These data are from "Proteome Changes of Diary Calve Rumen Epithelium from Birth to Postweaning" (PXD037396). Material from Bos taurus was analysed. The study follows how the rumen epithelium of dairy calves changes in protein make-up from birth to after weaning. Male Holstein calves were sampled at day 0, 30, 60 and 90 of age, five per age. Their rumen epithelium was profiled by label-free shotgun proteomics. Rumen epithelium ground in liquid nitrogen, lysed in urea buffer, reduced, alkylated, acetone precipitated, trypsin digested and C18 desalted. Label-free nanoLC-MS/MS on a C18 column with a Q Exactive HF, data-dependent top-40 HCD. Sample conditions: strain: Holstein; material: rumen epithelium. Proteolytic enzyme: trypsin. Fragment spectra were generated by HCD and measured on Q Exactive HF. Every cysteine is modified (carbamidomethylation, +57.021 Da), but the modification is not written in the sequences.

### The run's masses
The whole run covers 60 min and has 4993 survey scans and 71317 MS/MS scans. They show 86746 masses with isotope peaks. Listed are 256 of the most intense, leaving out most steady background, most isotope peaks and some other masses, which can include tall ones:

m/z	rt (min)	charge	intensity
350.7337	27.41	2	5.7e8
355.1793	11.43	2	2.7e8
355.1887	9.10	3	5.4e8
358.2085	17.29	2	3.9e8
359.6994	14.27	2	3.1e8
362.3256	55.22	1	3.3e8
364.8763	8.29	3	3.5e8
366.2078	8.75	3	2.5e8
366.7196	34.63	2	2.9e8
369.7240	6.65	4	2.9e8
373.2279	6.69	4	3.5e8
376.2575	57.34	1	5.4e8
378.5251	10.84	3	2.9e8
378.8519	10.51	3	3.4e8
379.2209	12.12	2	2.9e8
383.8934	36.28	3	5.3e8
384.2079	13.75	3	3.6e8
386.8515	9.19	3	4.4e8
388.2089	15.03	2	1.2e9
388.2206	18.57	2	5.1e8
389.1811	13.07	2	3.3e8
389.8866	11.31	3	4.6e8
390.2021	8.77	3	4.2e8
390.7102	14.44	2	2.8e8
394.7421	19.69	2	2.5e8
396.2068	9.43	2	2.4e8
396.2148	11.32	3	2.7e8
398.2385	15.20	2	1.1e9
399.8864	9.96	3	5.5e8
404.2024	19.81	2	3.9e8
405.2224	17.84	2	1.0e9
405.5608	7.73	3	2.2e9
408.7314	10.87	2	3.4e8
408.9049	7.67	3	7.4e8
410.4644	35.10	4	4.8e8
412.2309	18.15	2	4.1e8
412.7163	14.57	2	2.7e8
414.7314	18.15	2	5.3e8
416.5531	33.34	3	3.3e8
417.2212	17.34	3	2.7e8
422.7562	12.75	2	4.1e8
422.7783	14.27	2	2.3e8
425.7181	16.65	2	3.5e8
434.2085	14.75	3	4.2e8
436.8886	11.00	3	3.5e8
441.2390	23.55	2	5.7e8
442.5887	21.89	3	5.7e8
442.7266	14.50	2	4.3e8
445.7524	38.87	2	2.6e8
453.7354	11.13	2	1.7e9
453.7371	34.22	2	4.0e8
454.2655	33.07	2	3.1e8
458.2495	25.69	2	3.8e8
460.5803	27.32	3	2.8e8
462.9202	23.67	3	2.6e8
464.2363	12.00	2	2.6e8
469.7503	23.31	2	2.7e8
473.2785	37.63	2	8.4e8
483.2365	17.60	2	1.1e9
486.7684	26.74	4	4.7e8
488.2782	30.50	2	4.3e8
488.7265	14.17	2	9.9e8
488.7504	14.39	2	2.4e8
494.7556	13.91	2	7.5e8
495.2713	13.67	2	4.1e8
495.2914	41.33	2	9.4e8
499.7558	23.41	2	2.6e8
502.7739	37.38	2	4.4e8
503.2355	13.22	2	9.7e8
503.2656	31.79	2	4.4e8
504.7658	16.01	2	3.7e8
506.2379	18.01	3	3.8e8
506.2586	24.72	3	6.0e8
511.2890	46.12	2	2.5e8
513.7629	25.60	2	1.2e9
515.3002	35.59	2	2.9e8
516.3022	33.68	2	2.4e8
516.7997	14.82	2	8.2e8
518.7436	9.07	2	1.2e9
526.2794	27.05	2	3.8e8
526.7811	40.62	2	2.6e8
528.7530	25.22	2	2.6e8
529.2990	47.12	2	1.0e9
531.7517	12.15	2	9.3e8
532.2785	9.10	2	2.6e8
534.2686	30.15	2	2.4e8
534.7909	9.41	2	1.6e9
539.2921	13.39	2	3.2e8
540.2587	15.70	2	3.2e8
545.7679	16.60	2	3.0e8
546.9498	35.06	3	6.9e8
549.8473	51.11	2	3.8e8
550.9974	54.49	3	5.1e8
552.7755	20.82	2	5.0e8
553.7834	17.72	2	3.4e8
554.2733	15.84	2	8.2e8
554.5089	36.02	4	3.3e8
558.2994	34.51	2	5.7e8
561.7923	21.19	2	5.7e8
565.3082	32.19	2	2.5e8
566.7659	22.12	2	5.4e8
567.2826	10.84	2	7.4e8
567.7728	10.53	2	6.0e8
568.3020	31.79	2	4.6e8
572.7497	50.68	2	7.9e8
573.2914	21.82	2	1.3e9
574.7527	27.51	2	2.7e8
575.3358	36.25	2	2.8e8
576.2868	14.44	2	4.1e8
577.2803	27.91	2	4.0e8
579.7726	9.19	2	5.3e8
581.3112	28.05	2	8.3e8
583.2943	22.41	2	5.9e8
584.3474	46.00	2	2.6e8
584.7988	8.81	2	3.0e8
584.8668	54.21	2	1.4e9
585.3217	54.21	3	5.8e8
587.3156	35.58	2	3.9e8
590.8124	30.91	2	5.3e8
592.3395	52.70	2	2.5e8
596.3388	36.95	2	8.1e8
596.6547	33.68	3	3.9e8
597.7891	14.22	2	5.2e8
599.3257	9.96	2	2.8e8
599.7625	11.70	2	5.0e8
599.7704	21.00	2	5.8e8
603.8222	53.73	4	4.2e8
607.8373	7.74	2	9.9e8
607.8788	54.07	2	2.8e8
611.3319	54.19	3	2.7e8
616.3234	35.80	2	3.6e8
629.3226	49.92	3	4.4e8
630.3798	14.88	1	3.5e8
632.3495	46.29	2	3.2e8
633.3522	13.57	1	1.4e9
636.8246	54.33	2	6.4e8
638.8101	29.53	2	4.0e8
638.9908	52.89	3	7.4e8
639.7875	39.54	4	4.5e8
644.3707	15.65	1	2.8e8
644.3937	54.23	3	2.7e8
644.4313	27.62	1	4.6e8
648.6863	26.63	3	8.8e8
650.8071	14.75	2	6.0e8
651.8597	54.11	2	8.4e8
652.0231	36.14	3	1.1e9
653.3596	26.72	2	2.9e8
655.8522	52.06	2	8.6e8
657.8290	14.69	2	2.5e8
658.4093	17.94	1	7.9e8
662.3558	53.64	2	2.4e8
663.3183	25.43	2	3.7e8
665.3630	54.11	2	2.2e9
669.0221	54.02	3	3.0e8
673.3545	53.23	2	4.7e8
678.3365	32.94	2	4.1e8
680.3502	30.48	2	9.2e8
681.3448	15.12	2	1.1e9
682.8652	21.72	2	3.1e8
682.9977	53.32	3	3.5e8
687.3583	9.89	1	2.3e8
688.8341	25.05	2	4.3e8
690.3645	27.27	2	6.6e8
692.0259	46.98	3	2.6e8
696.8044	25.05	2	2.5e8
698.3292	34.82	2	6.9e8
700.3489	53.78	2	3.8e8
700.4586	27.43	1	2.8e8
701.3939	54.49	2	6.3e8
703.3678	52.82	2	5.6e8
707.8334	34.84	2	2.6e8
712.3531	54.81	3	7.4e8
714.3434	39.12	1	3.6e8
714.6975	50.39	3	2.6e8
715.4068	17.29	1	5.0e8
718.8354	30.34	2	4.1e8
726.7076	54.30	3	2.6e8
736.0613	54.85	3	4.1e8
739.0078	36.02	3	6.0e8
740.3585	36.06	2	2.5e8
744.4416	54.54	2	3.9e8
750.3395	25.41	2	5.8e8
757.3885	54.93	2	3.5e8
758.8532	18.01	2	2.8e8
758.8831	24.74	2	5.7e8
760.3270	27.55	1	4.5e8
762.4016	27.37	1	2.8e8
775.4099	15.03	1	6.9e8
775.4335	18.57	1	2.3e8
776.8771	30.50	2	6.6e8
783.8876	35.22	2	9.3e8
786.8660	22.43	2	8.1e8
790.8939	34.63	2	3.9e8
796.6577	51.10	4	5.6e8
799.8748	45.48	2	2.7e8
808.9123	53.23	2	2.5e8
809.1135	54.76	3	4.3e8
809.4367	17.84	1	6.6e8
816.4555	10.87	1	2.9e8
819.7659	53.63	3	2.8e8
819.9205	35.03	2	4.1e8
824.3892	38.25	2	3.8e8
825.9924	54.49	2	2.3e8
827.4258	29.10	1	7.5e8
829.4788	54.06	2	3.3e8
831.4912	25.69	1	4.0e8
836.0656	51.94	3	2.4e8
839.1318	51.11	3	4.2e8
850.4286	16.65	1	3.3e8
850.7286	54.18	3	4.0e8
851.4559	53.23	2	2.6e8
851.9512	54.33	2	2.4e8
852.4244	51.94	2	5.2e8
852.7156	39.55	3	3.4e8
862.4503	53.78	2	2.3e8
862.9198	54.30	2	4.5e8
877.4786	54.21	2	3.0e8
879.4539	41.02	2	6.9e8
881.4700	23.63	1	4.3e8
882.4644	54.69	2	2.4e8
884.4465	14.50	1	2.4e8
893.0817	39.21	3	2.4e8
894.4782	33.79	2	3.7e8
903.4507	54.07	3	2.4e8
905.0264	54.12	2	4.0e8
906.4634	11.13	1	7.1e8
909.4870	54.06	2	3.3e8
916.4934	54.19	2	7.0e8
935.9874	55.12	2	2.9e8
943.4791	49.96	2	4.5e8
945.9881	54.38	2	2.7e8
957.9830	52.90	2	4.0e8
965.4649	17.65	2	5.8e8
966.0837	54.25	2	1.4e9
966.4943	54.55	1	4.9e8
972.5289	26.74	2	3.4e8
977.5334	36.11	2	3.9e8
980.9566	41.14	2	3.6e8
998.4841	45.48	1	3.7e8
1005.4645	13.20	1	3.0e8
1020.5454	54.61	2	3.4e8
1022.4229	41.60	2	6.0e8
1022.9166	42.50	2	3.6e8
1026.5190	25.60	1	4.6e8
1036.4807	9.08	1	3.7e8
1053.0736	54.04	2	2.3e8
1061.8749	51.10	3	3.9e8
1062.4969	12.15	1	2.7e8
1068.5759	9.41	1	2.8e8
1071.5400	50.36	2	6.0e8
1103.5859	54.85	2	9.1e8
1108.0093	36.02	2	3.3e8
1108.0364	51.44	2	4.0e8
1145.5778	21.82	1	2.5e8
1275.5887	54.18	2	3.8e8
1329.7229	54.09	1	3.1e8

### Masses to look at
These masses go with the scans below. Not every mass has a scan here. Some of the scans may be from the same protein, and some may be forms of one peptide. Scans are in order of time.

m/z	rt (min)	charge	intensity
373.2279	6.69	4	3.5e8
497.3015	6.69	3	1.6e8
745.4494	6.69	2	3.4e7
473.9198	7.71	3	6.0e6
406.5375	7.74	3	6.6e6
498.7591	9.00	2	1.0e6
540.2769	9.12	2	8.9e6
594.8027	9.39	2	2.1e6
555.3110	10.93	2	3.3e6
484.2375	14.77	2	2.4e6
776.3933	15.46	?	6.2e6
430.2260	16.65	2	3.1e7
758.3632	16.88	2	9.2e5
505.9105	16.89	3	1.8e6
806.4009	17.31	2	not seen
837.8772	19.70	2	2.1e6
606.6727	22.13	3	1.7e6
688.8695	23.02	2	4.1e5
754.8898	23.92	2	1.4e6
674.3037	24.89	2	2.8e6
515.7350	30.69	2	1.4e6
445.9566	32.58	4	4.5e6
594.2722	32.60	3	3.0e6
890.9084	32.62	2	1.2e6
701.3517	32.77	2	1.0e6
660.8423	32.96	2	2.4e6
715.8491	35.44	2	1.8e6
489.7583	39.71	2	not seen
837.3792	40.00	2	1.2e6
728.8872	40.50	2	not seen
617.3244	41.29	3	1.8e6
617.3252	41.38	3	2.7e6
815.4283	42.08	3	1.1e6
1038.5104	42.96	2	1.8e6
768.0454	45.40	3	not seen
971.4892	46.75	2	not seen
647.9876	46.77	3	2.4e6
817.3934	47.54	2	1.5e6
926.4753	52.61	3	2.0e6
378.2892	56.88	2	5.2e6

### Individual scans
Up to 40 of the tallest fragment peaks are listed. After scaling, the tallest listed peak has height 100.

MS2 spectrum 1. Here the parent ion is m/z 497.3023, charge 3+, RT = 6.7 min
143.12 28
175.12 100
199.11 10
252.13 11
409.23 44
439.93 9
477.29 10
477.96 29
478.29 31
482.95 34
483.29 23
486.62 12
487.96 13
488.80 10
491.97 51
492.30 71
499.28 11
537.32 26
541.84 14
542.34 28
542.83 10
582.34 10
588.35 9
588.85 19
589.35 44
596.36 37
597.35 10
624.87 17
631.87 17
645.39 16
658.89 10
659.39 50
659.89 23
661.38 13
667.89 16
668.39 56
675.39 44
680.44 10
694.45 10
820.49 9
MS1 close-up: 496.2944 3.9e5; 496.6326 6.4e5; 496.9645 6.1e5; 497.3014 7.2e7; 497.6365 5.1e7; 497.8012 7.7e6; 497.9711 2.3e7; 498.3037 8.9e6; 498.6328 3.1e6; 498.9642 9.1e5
Interpreted peaks: {"y1 +R": 175.12, "y5": 680.44, "b6": 597.35, "a2": 143.12}
Top candidate: AVNQAIGRVIRHR (confidence 90%)
Protein: Regulator of telomere elongation helicase 1 (RTEL1, A4K436)

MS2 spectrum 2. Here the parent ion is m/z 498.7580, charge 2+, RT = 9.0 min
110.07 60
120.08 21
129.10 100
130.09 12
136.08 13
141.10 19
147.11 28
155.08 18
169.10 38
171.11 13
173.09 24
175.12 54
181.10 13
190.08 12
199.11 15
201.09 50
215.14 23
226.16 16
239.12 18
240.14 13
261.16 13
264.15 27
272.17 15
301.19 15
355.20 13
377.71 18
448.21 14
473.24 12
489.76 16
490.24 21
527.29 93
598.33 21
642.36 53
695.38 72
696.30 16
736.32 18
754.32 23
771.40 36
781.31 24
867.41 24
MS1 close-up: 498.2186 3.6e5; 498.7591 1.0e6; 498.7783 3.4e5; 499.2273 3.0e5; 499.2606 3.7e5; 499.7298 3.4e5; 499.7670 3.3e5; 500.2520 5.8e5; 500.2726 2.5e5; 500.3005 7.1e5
Interpreted peaks: {"y1 +R": 175.12, "y5": 527.29, "y5++": 264.15, "y6 +A": 598.33, "y7 +P": 695.38, "b2 +AE": 201.09, "a2": 173.09, "precursor-H2O++": 489.76}
Top candidate: AETPAPAPSR (confidence 99%)
Protein: Small ribosomal subunit protein uS11m (MRPS11, P82911)

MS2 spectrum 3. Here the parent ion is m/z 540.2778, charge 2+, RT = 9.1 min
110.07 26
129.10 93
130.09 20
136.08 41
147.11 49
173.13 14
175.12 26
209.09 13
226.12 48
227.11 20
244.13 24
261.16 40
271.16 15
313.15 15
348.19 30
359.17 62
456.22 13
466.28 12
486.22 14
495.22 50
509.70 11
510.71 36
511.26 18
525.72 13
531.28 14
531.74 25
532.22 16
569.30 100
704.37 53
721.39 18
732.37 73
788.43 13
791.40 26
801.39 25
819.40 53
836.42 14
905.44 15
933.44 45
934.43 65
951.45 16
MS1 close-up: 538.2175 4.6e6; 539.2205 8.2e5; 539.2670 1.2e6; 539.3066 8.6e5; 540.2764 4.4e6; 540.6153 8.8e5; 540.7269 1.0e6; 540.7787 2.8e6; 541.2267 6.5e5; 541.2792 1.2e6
Interpreted peaks: {"y1 +R": 175.12, "y4 +PPP": 466.28, "b5": 486.22, "b9": 905.44, "precursor-H2O++": 531.28}
Top candidate: TPTADQPPPR (confidence 60%); else FLSDSQLNR (confidence 5%); else other (confidence 35%)
Another sequence also explains some of the peaks.
Protein: Myocardin related transcription factor B (MRTFB, A0A3Q1MAN2), if the peptide is right

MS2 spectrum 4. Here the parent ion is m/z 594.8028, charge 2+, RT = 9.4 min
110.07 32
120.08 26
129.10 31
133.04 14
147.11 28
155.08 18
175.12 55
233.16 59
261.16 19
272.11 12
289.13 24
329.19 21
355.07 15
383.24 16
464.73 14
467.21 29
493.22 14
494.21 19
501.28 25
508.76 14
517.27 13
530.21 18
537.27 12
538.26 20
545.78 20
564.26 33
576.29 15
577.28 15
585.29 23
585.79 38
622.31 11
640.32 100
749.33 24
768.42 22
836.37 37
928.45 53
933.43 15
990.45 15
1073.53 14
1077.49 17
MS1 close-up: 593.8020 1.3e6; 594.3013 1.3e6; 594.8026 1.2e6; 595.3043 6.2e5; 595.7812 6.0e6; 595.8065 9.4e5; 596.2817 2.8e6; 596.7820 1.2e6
Interpreted peaks: {"y1 +K": 147.11, "y3 +HV": 383.24, "y5 +PC": 640.32, "y6 +K": 768.42, "y7 +C": 928.45, "y7++": 464.73, "y8++ +F": 538.26, "b2 +LF": 261.16, "y1-H2O": 129.10, "a2": 233.16, "precursor-H2O++": 585.79, "int(CK)": 289.13, "int(PCHV)": 494.21, "Imm-H": 110.07, "Imm-F": 120.08, "Imm-C(cam)": 133.04}
Top candidate: LFCKPCHVK (confidence 99%)
Protein: Filamin-binding LIM protein 1 (FBLIM1, Q1JQB5)
Likely also present: LSGPSGQAGTCR [z=2] - y1 175.12, y4 493.22, y5 564.26, y7 749.33, y8 836.37

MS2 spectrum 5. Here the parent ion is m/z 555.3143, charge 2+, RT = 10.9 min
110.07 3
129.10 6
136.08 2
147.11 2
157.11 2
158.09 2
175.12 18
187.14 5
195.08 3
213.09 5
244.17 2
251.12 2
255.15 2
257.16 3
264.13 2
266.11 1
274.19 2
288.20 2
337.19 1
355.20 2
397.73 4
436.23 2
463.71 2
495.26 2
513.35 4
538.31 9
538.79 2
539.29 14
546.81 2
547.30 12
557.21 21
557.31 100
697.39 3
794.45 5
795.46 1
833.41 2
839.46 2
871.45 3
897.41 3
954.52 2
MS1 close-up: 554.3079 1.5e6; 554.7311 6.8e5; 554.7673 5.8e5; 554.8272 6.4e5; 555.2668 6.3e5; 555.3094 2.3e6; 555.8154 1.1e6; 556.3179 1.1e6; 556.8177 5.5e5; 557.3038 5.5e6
Interpreted peaks: {"y1 +R": 175.12, "y4 +LKP": 513.35, "y1-H2O": 157.11, "y1-NH3": 158.09, "y2-NH3": 255.15, "precursor-NH3++": 546.81, "Imm-Y": 136.08}
Top candidate: RYNYLKPR (confidence 90%)
Protein: ATP synthase F(0) complex subunit e, mitochondrial (ATP5ME, Q00361)

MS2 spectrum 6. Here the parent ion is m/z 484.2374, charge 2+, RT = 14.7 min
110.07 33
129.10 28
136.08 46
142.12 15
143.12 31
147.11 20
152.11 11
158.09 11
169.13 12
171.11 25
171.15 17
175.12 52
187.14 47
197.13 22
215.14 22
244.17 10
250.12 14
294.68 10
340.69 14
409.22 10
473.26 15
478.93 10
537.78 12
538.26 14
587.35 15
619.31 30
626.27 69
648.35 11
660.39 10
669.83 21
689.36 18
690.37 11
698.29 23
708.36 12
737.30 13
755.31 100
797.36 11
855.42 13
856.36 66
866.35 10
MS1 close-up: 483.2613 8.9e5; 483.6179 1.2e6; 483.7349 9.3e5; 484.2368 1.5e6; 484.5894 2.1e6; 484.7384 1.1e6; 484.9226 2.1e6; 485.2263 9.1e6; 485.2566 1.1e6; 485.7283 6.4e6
Interpreted peaks: {"y1 +K": 147.11, "y4 +YNN": 538.26, "y5 +C": 698.29, "y6 +V": 797.36, "b2 +GL": 171.11, "y1-H2O": 129.10, "a2": 143.12, "Imm-Y": 136.08}
Top candidate: GLVCYNNK (confidence 99%)
Protein: Junctional adhesion molecule A (F11R, Q9XT56)
Likely also present: LTEGCSFR [z=2] - y1 175.12, b2 215.14, y3 409.22, y5 626.27, y6 755.31, y7 856.36

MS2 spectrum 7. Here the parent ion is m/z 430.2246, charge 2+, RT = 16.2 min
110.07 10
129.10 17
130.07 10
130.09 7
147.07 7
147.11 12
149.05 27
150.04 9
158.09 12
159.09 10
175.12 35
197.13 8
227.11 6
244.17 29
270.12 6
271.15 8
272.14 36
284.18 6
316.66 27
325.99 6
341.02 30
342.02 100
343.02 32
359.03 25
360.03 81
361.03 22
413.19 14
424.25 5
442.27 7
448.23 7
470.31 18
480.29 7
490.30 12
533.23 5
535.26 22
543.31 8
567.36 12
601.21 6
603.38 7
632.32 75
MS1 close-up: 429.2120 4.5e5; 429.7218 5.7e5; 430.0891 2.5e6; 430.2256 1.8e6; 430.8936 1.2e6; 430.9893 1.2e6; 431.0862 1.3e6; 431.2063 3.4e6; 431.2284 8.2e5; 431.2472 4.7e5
Interpreted peaks: {"y1 +R": 175.12, "y3 +CL": 448.23, "y4 +S": 535.26, "y5 +P": 632.32, "y5++": 316.66, "y1-NH3": 158.09}
Top candidate: GAVPSCLR (confidence 98%)
Protein: Chondroitin sulfate proteoglycan 4 (CSPG4, F1MY84)

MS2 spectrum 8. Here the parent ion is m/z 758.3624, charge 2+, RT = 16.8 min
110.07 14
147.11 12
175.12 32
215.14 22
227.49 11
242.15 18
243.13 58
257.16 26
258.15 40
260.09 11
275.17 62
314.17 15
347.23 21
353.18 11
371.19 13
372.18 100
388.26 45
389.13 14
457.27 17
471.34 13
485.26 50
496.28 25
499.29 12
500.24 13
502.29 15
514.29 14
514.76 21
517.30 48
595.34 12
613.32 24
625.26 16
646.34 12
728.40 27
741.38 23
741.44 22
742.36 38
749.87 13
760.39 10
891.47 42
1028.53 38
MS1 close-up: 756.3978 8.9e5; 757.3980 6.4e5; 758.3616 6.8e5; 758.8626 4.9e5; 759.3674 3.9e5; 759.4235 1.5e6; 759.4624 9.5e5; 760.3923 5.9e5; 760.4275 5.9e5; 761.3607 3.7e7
Interpreted peaks: {"y1 +R": 175.12, "y7": 728.40, "y8 +Y": 891.47, "y9 +H": 1028.53, "y9++": 514.76, "b3 +SGD": 260.09, "b4 +E": 389.13, "b6 +VH": 625.26, "Imm-H": 110.07}
Top candidate: SGDEVHYQVTAGPR (confidence 90%)
Protein: Chondroitin sulfate proteoglycan 4 (CSPG4, F1MY84)

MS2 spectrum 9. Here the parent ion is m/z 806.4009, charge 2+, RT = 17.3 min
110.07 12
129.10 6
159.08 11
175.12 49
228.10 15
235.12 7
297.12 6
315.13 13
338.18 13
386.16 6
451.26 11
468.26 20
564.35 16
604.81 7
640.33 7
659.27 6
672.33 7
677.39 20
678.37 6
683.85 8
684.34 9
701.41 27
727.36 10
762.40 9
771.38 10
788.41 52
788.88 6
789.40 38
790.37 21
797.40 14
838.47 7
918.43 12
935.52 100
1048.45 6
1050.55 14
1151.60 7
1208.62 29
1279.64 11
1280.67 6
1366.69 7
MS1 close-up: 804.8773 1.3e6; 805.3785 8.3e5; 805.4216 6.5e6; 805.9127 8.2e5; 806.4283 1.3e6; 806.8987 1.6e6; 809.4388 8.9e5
Interpreted peaks: {"y1 +R": 175.12, "y2 +Y": 338.18, "y3 +L": 451.26, "y4 +L": 564.35, "y5 +H": 701.41, "y6 +H": 838.47, "y7 +P": 935.52, "y7++": 468.26, "y8 +D": 1050.55, "y9 +T": 1151.60, "y10 +G": 1208.62, "y10++": 604.81, "y11 +A": 1279.64, "y11++": 640.33, "y12 +S": 1366.69, "y12++": 683.85, "y13++ +S": 727.36, "b2 +AS": 159.08, "b11": 1048.45, "b3-H2O": 228.10, "b4-H2O": 315.13, "b5-H2O": 386.16, "b8-H2O": 659.27, "precursor-H2O++": 797.40, "int(PH)": 235.12, "Imm-H": 110.07}
Top candidate: ASSSAGTDPHHLLYR (confidence 99%)
Protein: Chondroitin sulfate proteoglycan 4 (CSPG4, F1MY84)

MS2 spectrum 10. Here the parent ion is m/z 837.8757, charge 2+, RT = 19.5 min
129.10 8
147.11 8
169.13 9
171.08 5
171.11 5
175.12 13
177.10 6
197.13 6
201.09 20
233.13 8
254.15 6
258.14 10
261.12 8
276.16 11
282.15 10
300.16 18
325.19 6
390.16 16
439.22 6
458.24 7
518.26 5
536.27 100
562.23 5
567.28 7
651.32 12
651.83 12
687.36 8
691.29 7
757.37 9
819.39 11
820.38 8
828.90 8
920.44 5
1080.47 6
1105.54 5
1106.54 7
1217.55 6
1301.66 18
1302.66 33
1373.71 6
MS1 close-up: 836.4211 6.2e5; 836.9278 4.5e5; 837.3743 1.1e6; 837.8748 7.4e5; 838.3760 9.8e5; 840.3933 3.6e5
Interpreted peaks: {"y1 +R": 175.12, "y7": 757.37, "y8 +Y": 920.44, "y9 +C": 1080.47, "y10 +H": 1217.55, "b4-H2O": 325.19, "a2": 129.10}
Top candidate: GVVSDHCYPFSGHGR (confidence 90%)
Protein: Tubulointerstitial nephritis antigen like 1 (TINAGL1, E1B9H1)

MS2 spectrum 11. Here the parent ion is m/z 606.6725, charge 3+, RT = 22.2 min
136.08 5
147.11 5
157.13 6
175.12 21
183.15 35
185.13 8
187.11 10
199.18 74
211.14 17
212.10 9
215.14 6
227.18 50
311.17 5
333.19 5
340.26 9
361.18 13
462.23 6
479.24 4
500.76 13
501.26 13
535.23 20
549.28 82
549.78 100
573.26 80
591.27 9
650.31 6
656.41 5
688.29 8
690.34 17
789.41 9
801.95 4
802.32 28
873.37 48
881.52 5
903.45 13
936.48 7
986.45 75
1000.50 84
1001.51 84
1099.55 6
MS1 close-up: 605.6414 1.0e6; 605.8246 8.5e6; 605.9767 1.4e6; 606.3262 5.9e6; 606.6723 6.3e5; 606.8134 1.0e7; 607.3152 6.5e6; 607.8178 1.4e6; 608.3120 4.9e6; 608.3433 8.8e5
Interpreted peaks: {"y1 +R": 175.12, "y6": 656.41, "y8 +PQ": 881.52, "y14++": 801.95, "b8": 936.48, "a2": 187.11}
Top candidate: DVNERPPKPQASIPLR at M+1 (confidence 65%); else other (confidence 35%)
Protein: Chondroitin sulfate proteoglycan 4 (CSPG4, F1MY84), if the peptide is right

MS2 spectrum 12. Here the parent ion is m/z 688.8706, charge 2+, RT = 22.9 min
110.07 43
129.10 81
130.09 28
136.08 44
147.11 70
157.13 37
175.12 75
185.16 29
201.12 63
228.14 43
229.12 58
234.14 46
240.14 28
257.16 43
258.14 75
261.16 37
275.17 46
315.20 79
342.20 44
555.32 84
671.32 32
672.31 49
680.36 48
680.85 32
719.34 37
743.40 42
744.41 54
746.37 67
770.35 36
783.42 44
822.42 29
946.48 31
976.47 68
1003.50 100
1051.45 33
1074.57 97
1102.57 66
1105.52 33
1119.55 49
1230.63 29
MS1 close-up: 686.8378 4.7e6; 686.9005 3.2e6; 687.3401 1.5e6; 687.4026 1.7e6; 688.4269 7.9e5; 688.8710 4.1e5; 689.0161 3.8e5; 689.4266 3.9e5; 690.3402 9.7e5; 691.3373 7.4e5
Interpreted peaks: {"y1 +K": 147.11, "y2 +Q": 275.17, "y7": 822.42, "b5": 555.32, "b7 +PM": 783.42, "b8 +Y": 946.48, "b9 +G": 1003.50, "b10 +V": 1102.57, "b11 +Q": 1230.63, "y1-H2O": 129.10, "y1-NH3": 130.09, "y2-H2O": 257.16, "y2-NH3": 258.14, "a10": 1074.57, "precursor-NH3++": 680.36, "Imm-Y": 136.08}
Top candidate: RAEVVPMYGVQK (confidence 99%)
Protein: Growth hormone inducible transmembrane protein (GHITM, Q3SZK3)

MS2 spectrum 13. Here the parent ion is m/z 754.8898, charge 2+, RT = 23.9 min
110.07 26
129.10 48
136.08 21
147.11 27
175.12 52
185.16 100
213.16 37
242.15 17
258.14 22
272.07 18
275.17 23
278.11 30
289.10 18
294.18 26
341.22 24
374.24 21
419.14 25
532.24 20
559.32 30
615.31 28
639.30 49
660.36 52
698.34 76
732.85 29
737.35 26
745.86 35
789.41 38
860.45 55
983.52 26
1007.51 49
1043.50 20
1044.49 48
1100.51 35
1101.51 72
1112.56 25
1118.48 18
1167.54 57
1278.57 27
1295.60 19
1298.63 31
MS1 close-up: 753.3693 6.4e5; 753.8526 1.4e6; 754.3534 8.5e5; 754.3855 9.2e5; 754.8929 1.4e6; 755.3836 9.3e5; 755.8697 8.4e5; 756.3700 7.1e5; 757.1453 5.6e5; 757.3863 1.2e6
Interpreted peaks: {"y1 +R": 175.12, "y8": 983.52, "y9 +E": 1112.56, "y11 +GE": 1298.63, "y12++ +P": 698.34, "Imm-H": 110.07}
Top candidate: IPGEETDTIQHLR (confidence 90%)
Protein: Carnitine O-palmitoyltransferase 1, muscle isoform (CPT1A, A0A3Q1M507)

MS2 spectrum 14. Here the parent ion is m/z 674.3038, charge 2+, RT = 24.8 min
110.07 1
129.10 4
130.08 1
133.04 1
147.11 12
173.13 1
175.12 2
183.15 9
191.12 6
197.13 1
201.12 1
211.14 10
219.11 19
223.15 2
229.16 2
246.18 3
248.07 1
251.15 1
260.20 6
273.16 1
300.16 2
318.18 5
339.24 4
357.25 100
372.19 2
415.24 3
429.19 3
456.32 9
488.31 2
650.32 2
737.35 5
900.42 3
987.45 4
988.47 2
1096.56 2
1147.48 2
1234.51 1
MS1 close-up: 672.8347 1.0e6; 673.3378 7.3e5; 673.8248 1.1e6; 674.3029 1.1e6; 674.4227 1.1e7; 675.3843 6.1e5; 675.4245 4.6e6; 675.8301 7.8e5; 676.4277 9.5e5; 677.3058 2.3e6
Interpreted peaks: {"y1 +R": 175.12, "y6": 650.32, "y7 +S": 737.35, "y8 +Y": 900.42, "y9 +S": 987.45, "y10 +C": 1147.48, "y11 +S": 1234.51, "b2 +LS": 201.12, "a2": 173.13, "Imm-C(cam)": 133.04}
Top candidate: LSCSYSGFSSPR (confidence 90%)
Protein: Junctional adhesion molecule A (F11R, Q9XT56)

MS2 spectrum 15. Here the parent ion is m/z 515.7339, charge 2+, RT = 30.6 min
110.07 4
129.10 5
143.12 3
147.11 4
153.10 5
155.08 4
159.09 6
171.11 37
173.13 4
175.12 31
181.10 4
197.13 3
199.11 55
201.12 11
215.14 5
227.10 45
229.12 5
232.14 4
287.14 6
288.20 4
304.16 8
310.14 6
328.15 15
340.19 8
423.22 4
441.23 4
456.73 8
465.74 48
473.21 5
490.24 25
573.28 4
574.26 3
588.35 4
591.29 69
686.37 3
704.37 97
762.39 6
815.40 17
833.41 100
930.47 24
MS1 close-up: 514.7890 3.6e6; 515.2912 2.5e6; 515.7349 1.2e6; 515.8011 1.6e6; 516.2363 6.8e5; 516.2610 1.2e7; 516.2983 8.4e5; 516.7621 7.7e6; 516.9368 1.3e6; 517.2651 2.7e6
Interpreted peaks: none
Top candidate: no confident match
A peptide near this m/z would explain some peaks: TPELTWER [z=2] - y1 175.12, b2 199.11, y2 304.16, b3 328.15, b4 441.23, y3 490.24, y4 591.29, y5 704.37, y6 833.41, y7 930.47

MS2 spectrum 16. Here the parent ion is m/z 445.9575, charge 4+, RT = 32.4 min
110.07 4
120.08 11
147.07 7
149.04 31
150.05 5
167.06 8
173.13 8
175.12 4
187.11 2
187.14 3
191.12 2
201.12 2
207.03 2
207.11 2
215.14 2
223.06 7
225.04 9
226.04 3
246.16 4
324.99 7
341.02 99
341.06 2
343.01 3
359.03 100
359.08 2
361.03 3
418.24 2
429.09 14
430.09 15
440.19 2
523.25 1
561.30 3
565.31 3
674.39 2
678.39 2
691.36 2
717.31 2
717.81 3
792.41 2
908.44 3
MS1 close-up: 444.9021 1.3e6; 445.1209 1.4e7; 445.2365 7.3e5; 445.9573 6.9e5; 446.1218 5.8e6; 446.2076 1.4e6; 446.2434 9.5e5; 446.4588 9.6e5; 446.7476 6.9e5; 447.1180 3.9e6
Interpreted peaks: {"y1 +R": 175.12, "y8": 908.44, "y9++ +H": 523.25, "y13++": 717.31, "a2": 207.11, "Imm-H": 110.07, "Imm-F": 120.08, "y13++ isotope": 717.81}
Top candidate: FSLSDGEHSSAGHFFR (confidence 90%)
Protein: Chondroitin sulfate proteoglycan 4 (CSPG4, F1MY84)

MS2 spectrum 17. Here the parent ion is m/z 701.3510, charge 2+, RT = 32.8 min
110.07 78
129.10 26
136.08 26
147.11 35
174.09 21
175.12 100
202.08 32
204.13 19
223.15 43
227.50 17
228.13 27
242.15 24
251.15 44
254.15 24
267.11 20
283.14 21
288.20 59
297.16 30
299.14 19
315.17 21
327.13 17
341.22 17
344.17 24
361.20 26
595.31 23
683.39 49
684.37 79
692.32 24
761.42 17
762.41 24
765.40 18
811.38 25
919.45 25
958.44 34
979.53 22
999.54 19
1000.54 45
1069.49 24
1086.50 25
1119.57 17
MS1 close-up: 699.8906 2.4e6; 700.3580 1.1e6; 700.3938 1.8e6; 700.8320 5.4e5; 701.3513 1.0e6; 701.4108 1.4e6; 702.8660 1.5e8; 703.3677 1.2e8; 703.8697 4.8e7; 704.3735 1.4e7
Interpreted peaks: {"y1 +K": 147.11, "y2 +G": 204.13, "y8": 919.45, "y10 +SI": 1119.57, "b3 +PGQ": 283.14, "y1-H2O": 129.10}
Top candidate: PGQSICVIDEVGK (confidence 60%); else other (confidence 40%)
Protein: Cancer-related nucleoside-triphosphatase homolog (NTPCR, Q1LZ78), if the peptide is right

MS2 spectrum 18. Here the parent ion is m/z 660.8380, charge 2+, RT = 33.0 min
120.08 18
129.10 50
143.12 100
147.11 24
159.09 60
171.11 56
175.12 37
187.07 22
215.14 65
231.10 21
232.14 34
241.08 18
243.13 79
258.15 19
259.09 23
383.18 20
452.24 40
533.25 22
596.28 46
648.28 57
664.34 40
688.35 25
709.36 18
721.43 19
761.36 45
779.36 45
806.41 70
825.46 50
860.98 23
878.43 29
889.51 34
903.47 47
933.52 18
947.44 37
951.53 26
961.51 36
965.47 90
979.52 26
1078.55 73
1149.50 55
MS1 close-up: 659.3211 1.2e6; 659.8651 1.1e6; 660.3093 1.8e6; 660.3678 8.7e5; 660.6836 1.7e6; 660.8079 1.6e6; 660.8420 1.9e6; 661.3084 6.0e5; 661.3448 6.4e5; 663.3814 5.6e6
Interpreted peaks: {"y1 +R": 175.12, "y5": 664.34, "y6 +D": 779.36, "y7 +V": 878.43, "y8 +S": 965.47, "y9 +I": 1078.55, "b2 +LE": 243.13, "y6-H2O": 761.36, "y8-H2O": 947.44, "a2": 215.14}
Top candidate: LEISVDQYPTR (confidence 90%)
Protein: Chondroitin sulfate proteoglycan 4 (CSPG4, F1MY84)

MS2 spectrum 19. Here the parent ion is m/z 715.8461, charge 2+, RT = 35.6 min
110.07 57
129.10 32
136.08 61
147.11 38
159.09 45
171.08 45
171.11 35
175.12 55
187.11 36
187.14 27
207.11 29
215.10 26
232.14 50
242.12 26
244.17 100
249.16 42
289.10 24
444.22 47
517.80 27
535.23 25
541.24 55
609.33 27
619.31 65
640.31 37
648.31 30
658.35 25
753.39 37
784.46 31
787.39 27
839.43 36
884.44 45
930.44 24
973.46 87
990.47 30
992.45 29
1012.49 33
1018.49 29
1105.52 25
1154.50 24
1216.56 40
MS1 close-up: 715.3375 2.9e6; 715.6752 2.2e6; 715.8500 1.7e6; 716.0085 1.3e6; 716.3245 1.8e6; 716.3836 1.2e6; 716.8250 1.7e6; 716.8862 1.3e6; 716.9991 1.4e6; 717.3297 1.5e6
Interpreted peaks: {"y1 +R": 175.12, "y2 +G": 232.14, "y4 +PD": 444.22, "y6 +TL": 658.35, "y7 +E": 787.39, "y9 +GE": 973.46, "y11 +GW": 1216.56, "a2": 187.14, "a3": 244.17, "Imm-W": 159.09}
Top candidate: ITGWGEETLPDGR (confidence 99%)
Protein: Tubulointerstitial nephritis antigen like 1 (TINAGL1, E1B9H1)

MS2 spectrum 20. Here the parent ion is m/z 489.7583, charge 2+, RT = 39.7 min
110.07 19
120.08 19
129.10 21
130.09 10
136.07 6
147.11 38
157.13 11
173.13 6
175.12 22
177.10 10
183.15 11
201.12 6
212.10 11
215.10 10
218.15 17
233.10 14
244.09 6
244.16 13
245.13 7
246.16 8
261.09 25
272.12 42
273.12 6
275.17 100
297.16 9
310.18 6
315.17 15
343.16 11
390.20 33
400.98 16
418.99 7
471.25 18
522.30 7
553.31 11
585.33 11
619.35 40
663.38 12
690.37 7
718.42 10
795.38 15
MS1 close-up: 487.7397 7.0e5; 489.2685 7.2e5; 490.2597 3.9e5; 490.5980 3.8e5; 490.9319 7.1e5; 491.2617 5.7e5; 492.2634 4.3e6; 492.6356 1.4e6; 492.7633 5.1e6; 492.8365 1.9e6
Interpreted peaks: {"y1 +R": 175.12, "y4 +FVT": 522.30, "y5 +P": 619.35, "y5++": 310.18, "y6 +V": 718.42, "b2 +ME": 261.09, "a2": 233.10, "Imm-F": 120.08}
Top candidate: MEVPFVTR (confidence 99%)
Protein: Glia-derived nexin (SERPINE2, A0AAA9S3N0)

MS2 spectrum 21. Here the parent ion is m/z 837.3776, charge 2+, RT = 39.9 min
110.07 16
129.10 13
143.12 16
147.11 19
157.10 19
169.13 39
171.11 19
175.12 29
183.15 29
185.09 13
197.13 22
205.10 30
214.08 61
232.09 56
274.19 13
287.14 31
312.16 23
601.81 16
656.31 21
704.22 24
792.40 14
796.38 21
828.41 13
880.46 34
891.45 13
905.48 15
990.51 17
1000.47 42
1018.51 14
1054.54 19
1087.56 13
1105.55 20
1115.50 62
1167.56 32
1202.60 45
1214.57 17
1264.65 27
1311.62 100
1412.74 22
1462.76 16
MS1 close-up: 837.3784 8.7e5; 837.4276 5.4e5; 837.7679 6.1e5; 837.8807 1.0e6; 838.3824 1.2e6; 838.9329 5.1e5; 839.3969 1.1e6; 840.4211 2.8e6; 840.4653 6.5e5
Interpreted peaks: {"y1 +R": 175.12, "y2 +V": 274.19, "y6": 796.38, "y8 +GF": 1000.47, "y9 +D": 1115.50, "y10 +V": 1214.57, "y11 +P": 1311.62, "y11++": 656.31, "b3 +SSG": 232.09, "b3-H2O": 214.08, "int(PVD)": 312.16}
Top candidate: SSGMPVDGFYTEEVR (confidence 99%)
Protein: Cancer-related nucleoside-triphosphatase homolog (NTPCR, Q1LZ78)

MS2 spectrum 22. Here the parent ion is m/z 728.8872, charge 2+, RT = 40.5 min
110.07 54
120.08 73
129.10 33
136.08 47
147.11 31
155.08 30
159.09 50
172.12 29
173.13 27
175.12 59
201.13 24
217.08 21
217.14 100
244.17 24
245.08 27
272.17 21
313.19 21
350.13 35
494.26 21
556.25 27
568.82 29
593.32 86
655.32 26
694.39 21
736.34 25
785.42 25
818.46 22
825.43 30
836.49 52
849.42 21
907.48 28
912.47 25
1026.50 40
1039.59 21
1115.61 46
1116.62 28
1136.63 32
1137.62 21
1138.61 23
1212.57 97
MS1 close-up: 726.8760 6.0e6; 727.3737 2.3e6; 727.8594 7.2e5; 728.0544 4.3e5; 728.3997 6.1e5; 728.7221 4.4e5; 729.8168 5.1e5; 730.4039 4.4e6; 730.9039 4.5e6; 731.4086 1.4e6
Interpreted peaks: {"y1 +K": 147.11, "y2 +P": 244.17, "y8": 836.49, "b3 +SDF": 350.13, "y1-H2O": 129.10, "Imm-F": 120.08}
Top candidate: SDFLSAPAPEVVPK (confidence 90%)
Protein: Transforming acidic coiled-coil containing protein 2 (TACC2, A0A3Q1N9Q2)

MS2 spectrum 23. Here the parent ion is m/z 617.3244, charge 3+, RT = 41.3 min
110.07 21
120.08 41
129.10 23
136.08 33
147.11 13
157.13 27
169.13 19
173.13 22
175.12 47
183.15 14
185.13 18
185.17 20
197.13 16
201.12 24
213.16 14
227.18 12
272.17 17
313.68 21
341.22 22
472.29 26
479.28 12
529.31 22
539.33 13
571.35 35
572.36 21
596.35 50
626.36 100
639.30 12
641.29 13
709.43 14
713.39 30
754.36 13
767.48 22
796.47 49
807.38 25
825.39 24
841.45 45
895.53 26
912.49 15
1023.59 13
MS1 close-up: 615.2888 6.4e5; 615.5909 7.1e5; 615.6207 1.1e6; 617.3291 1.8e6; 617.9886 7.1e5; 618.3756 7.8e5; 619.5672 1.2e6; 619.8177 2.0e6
Interpreted peaks: {"y1 +R": 175.12, "y4 +PVT": 472.29, "y5 +G": 529.31, "y6 +P": 626.36, "y6++": 313.68, "y7 +S": 713.39, "y9 +GA": 841.45, "y10 +A": 912.49, "b8": 825.39, "b8-H2O": 807.38, "int(LA-CO)": 157.13, "int(PV-CO)": 169.13, "int(LS-CO)": 173.13, "int(LA)": 185.13, "int(PV)": 197.13, "int(LS)": 201.12, "Imm-H": 110.07, "Imm-F": 120.08}
Top candidate: APHN(+0.98)GFLSLAGASPGPVTR (confidence 80%); else other (confidence 20%)
Protein: Chondroitin sulfate proteoglycan 4 (CSPG4, F1MY84), if the peptide is right

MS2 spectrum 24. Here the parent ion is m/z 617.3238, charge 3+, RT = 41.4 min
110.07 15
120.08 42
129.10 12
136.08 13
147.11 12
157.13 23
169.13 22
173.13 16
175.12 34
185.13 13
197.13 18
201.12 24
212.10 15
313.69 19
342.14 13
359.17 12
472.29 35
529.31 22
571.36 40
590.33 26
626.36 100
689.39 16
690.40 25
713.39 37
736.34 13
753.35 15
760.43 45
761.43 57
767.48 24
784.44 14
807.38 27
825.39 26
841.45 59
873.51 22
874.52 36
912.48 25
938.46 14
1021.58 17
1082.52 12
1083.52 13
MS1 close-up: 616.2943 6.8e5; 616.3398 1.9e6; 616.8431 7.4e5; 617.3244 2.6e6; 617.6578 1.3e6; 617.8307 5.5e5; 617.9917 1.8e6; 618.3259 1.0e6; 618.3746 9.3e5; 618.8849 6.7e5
Interpreted peaks: {"y1 +R": 175.12, "y4 +PVT": 472.29, "y5 +G": 529.31, "y6 +P": 626.36, "y6++": 313.69, "y7 +S": 713.39, "y8 +A": 784.44, "y9 +G": 841.45, "y10 +A": 912.48, "b8": 825.39, "b9 +L": 938.46, "b8-H2O": 807.38, "int(LA-CO)": 157.13, "int(PV-CO)": 169.13, "int(LS-CO)": 173.13, "int(LA)": 185.13, "int(PV)": 197.13, "int(LS)": 201.12, "Imm-H": 110.07, "Imm-F": 120.08}
Top candidate: APHN(+0.98)GFLSLAGASPGPVTR (confidence 85%); else other (confidence 15%)
Protein: Chondroitin sulfate proteoglycan 4 (CSPG4, F1MY84)

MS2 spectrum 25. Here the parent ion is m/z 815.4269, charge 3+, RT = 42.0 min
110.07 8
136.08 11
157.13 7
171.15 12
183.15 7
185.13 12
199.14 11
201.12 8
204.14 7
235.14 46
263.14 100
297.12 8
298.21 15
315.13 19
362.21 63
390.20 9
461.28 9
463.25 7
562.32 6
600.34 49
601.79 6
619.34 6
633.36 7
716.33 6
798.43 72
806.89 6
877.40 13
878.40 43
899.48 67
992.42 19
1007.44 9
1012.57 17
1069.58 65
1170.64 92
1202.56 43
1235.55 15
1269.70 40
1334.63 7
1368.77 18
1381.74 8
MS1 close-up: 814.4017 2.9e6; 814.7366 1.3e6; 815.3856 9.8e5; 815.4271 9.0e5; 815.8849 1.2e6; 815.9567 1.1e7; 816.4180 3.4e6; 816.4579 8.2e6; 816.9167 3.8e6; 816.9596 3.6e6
Interpreted peaks: {"y13": 1381.74, "Imm-H": 110.07, "Imm-Y": 136.08}
Top candidate: LLPSGPPEEAAPGTPYLHIEGAAR at M+1 (confidence 30%); else other (confidence 70%)
Protein: Transforming acidic coiled-coil containing protein 2 (TACC2, A0A3Q1N9Q2), if the peptide is right

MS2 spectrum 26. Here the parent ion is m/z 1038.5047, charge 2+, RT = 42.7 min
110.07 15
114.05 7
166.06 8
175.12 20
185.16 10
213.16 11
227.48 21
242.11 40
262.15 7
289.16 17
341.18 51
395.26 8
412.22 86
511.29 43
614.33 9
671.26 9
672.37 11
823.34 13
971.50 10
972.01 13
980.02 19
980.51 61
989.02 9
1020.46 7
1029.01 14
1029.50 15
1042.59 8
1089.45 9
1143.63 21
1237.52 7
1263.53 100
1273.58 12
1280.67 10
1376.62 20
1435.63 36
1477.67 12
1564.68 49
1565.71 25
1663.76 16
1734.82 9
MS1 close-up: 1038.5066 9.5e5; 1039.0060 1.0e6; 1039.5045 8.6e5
Interpreted peaks: {"y1 +R": 175.12, "y2 +N": 289.16, "y5 +PLN(+0.98)": 614.33, "y10": 1237.52, "y12 +PT": 1435.63, "y13 +E": 1564.68, "y14 +V": 1663.76, "b2 +VL": 213.16, "b4-H2O": 395.26, "a2": 185.16, "precursor-H2O++": 1029.50}
Top candidate: VLLSVEPTDQGCYPLN(+0.98)NR (confidence 75%); else VLLSVEPTDQGCYPLNN(+0.98)R (confidence 10%); else other (confidence 15%)
Too few site-determining ions to place the modification firmly.
Protein: Filamin-binding LIM protein 1 (FBLIM1, Q1JQB5)

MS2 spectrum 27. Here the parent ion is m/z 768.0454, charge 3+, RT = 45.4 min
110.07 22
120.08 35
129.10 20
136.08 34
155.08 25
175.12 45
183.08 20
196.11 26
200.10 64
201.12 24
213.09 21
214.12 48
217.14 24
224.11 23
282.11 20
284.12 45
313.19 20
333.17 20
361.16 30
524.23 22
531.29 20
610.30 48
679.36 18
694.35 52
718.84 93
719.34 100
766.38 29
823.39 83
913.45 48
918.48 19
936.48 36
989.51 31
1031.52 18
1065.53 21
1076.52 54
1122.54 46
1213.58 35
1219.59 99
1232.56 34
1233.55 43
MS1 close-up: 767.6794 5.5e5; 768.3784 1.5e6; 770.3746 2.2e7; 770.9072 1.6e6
Interpreted peaks: {"y1 +R": 175.12, "y4 +EVQ": 531.29, "y5 +Y": 694.35, "y6 +E": 823.39, "y7 +I": 936.48, "y8 +E": 1065.53, "y9 +G": 1122.54, "y10 +P": 1219.59, "y10++": 610.30, "b2 +AQ": 200.10, "b3 +L": 313.19, "b2-NH3": 183.08, "int(PG)": 155.08, "int(LS)": 201.12, "int(DP)": 213.09, "int(PGE)": 284.12, "Imm-Y": 136.08}
Top candidate: AQLSVVDPDSAPGEIEYEVQR (confidence 99%)
Protein: Chondroitin sulfate proteoglycan 4 (CSPG4, F1MY84)

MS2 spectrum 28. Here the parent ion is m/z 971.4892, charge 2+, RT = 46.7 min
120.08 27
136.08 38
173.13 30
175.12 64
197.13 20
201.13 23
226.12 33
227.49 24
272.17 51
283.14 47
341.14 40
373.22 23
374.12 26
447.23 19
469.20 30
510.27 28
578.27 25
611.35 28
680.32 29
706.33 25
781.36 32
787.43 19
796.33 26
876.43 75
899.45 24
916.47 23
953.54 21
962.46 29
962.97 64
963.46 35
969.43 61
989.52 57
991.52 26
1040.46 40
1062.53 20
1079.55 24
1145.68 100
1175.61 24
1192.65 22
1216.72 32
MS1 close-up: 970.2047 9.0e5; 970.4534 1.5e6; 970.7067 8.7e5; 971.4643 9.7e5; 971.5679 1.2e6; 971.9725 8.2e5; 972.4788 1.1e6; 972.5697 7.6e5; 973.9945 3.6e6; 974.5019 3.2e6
Interpreted peaks: {"y1 +R": 175.12, "y2 +P": 272.17, "y6": 787.43, "y7 +E": 916.47, "y8 +Y": 1079.55, "y9 +L": 1192.65, "b2 +SL": 201.13, "y7-NH3": 899.45, "y8-NH3": 1062.53, "y9-NH3": 1175.61, "a2": 173.13, "precursor-NH3++": 962.97, "Imm-Y": 136.08}
Top candidate: SLNSANYLYEVMERPR (confidence 90%)
Protein: Chondroitin sulfate proteoglycan 4 (CSPG4, F1MY84)

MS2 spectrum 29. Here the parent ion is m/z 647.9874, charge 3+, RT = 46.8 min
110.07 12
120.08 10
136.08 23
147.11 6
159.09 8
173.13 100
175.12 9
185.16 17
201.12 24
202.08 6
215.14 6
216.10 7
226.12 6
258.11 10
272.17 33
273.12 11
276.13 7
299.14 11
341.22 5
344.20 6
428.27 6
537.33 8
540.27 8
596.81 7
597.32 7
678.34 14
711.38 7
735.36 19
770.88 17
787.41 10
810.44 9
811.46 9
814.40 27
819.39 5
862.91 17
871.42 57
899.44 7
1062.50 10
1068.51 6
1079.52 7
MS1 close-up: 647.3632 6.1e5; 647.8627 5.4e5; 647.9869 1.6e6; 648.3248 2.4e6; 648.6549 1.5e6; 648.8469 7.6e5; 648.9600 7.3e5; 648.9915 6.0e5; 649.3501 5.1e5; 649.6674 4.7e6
Same neutral mass as scan 28, at another charge and at about the same time. Recurring here: that scan's b2, y1 and y2.
Interpreted peaks: {"y1 +R": 175.12, "y2 +P": 272.17, "y3 +R": 428.27, "y6 +VME": 787.41, "y8 +YE": 1079.52, "y8++": 540.27, "y9++ +L": 596.81, "y10++ +Y": 678.34, "y11++ +N": 735.36, "y12++ +A": 770.88, "y13++ +S": 814.40, "y14++ +N": 871.42, "b2 +SL": 201.12, "y7-NH3": 899.44, "y8-NH3": 1062.50, "y14-NH3++": 862.91, "a2": 173.13, "int(NS)": 202.08, "int(NSA)": 273.12, "Imm-Y": 136.08}
Top candidate: SLNSANYLYEVMERPR (confidence 99%)
Protein: Chondroitin sulfate proteoglycan 4 (CSPG4, F1MY84)

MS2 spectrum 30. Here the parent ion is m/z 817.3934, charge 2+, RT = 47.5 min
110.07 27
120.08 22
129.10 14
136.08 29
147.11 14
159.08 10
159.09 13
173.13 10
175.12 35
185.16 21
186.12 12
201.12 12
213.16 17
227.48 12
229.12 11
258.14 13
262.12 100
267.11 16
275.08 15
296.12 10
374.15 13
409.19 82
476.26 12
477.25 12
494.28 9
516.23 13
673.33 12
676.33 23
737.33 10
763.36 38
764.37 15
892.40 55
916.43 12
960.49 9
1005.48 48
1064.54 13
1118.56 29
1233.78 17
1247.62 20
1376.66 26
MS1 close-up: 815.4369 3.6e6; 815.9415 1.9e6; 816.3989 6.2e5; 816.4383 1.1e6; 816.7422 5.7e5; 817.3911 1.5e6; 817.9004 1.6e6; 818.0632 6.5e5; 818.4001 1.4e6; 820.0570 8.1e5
Interpreted peaks: {"y1 +R": 175.12, "y6": 676.33, "y7 +S": 763.36, "y8 +E": 892.40, "y9 +L": 1005.48, "y10 +L": 1118.56, "y11 +E": 1247.62, "y12 +E": 1376.66, "b2 +SA": 159.08, "b3 +V": 258.14, "b5 +EE": 516.23}
Top candidate: SAVEELLESGESVER (confidence 99%)
Protein: Tubulin-specific chaperone C (TBCC, Q3SZE9)

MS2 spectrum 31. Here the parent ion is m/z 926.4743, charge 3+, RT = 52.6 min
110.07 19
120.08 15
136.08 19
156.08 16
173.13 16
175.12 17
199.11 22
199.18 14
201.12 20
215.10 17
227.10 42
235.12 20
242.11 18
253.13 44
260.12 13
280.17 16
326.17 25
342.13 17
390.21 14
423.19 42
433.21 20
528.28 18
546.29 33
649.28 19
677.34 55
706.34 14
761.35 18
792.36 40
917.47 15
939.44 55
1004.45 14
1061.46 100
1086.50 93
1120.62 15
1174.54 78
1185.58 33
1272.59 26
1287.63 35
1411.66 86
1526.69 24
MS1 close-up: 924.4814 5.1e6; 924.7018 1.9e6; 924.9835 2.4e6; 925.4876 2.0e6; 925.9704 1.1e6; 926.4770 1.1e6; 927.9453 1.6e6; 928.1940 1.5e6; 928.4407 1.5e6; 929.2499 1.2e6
Interpreted peaks: none
Top candidate: no reliable match

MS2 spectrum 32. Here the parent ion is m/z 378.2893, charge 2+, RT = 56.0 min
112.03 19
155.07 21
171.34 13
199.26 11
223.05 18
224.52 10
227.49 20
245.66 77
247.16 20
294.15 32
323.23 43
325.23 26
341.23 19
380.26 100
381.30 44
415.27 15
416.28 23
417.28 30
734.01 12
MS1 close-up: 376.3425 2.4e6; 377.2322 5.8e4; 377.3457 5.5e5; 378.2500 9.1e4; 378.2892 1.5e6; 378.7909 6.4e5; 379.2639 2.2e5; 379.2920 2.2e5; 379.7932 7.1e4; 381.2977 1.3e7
Interpreted peaks: none
Top candidate: unassigned

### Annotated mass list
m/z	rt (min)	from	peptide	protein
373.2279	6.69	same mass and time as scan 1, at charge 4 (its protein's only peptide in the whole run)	AVNQAIGRVIRHR	RTEL1 (rests on one peptide)
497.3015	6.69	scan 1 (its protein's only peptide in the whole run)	AVNQAIGRVIRHR	RTEL1 (rests on one peptide)
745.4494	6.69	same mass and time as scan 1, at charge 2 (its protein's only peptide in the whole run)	AVNQAIGRVIRHR	RTEL1 (rests on one peptide)
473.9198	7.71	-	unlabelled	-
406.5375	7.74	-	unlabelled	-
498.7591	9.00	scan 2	AETPAPAPSR	MRPS11
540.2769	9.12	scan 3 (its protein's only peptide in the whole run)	TPTADQPPPR (uncertain)	MRTFB, if the peptide is right (rests on one peptide)
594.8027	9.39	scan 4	LFCKPCHVK	FBLIM1
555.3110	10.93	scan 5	RYNYLKPR	ATP5ME
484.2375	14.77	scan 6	GLVCYNNK	F11R
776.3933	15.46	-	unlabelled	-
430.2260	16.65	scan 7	GAVPSCLR	CSPG4
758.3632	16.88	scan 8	SGDEVHYQVTAGPR	CSPG4
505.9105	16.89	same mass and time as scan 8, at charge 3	SGDEVHYQVTAGPR	CSPG4
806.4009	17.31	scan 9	ASSSAGTDPHHLLYR	CSPG4
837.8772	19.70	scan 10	GVVSDHCYPFSGHGR	TINAGL1
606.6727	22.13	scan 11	DVNERPPKPQASIPLR at M+1 (uncertain)	CSPG4, if the peptide is right
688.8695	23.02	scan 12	RAEVVPMYGVQK	GHITM
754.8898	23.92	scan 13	IPGEETDTIQHLR	CPT1A
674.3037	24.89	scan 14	LSCSYSGFSSPR	F11R
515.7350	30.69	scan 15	unlabelled	-
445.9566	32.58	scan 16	FSLSDGEHSSAGHFFR	CSPG4
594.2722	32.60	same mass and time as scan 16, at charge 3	FSLSDGEHSSAGHFFR	CSPG4
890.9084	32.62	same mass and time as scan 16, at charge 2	FSLSDGEHSSAGHFFR	CSPG4
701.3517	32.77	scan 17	PGQSICVIDEVGK (uncertain)	NTPCR, if the peptide is right
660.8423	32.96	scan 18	LEISVDQYPTR	CSPG4
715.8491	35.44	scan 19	ITGWGEETLPDGR	TINAGL1
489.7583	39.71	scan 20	MEVPFVTR	SERPINE2
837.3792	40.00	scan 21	SSGMPVDGFYTEEVR	NTPCR
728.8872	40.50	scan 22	SDFLSAPAPEVVPK	TACC2
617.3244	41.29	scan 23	APHN(+0.98)GFLSLAGASPGPVTR (uncertain)	CSPG4, if the peptide is right
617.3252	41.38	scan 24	APHN(+0.98)GFLSLAGASPGPVTR	CSPG4
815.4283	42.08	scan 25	LLPSGPPEEAAPGTPYLHIEGAAR at M+1 (only a guess)	TACC2, if the peptide is right
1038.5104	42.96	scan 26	VLLSVEPTDQGCYPLN(+0.98)NR (site uncertain)	FBLIM1
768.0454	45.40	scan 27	AQLSVVDPDSAPGEIEYEVQR	CSPG4
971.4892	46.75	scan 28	SLNSANYLYEVMERPR	CSPG4
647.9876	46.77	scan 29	SLNSANYLYEVMERPR	CSPG4
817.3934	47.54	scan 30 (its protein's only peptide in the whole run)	SAVEELLESGESVER	TBCC (rests on one peptide)
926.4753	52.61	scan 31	unlabelled	-
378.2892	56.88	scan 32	unlabelled	-

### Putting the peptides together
- Scans 4 and 26: 2 peptides of Filamin-binding LIM protein 1 (FBLIM1, Q1JQB5). These scans cover residues 345-371 of its 378 residues.
- Scans 6 and 14: 2 peptides of Junctional adhesion molecule A (F11R, Q9XT56). These scans cover residues 47-58 and 70-77 of its 298 residues.
- Scans 7, 8, 9, 16, 18, 24, 27, 28 and 29: 8 peptides of Chondroitin sulfate proteoglycan 4 (CSPG4, F1MY84). These scans cover residues 296-306, 525-532, 923-938, 1157-1170, 1555-1570, 1604-1618 and 1851-1890 of its 2319 residues. Scans 11 and 23 may belong here too.
- Scans 10 and 19: 2 peptides of Tubulointerstitial nephritis antigen like 1 (TINAGL1, E1B9H1). These scans cover residues 469-483 and 587-599 of its 650 residues.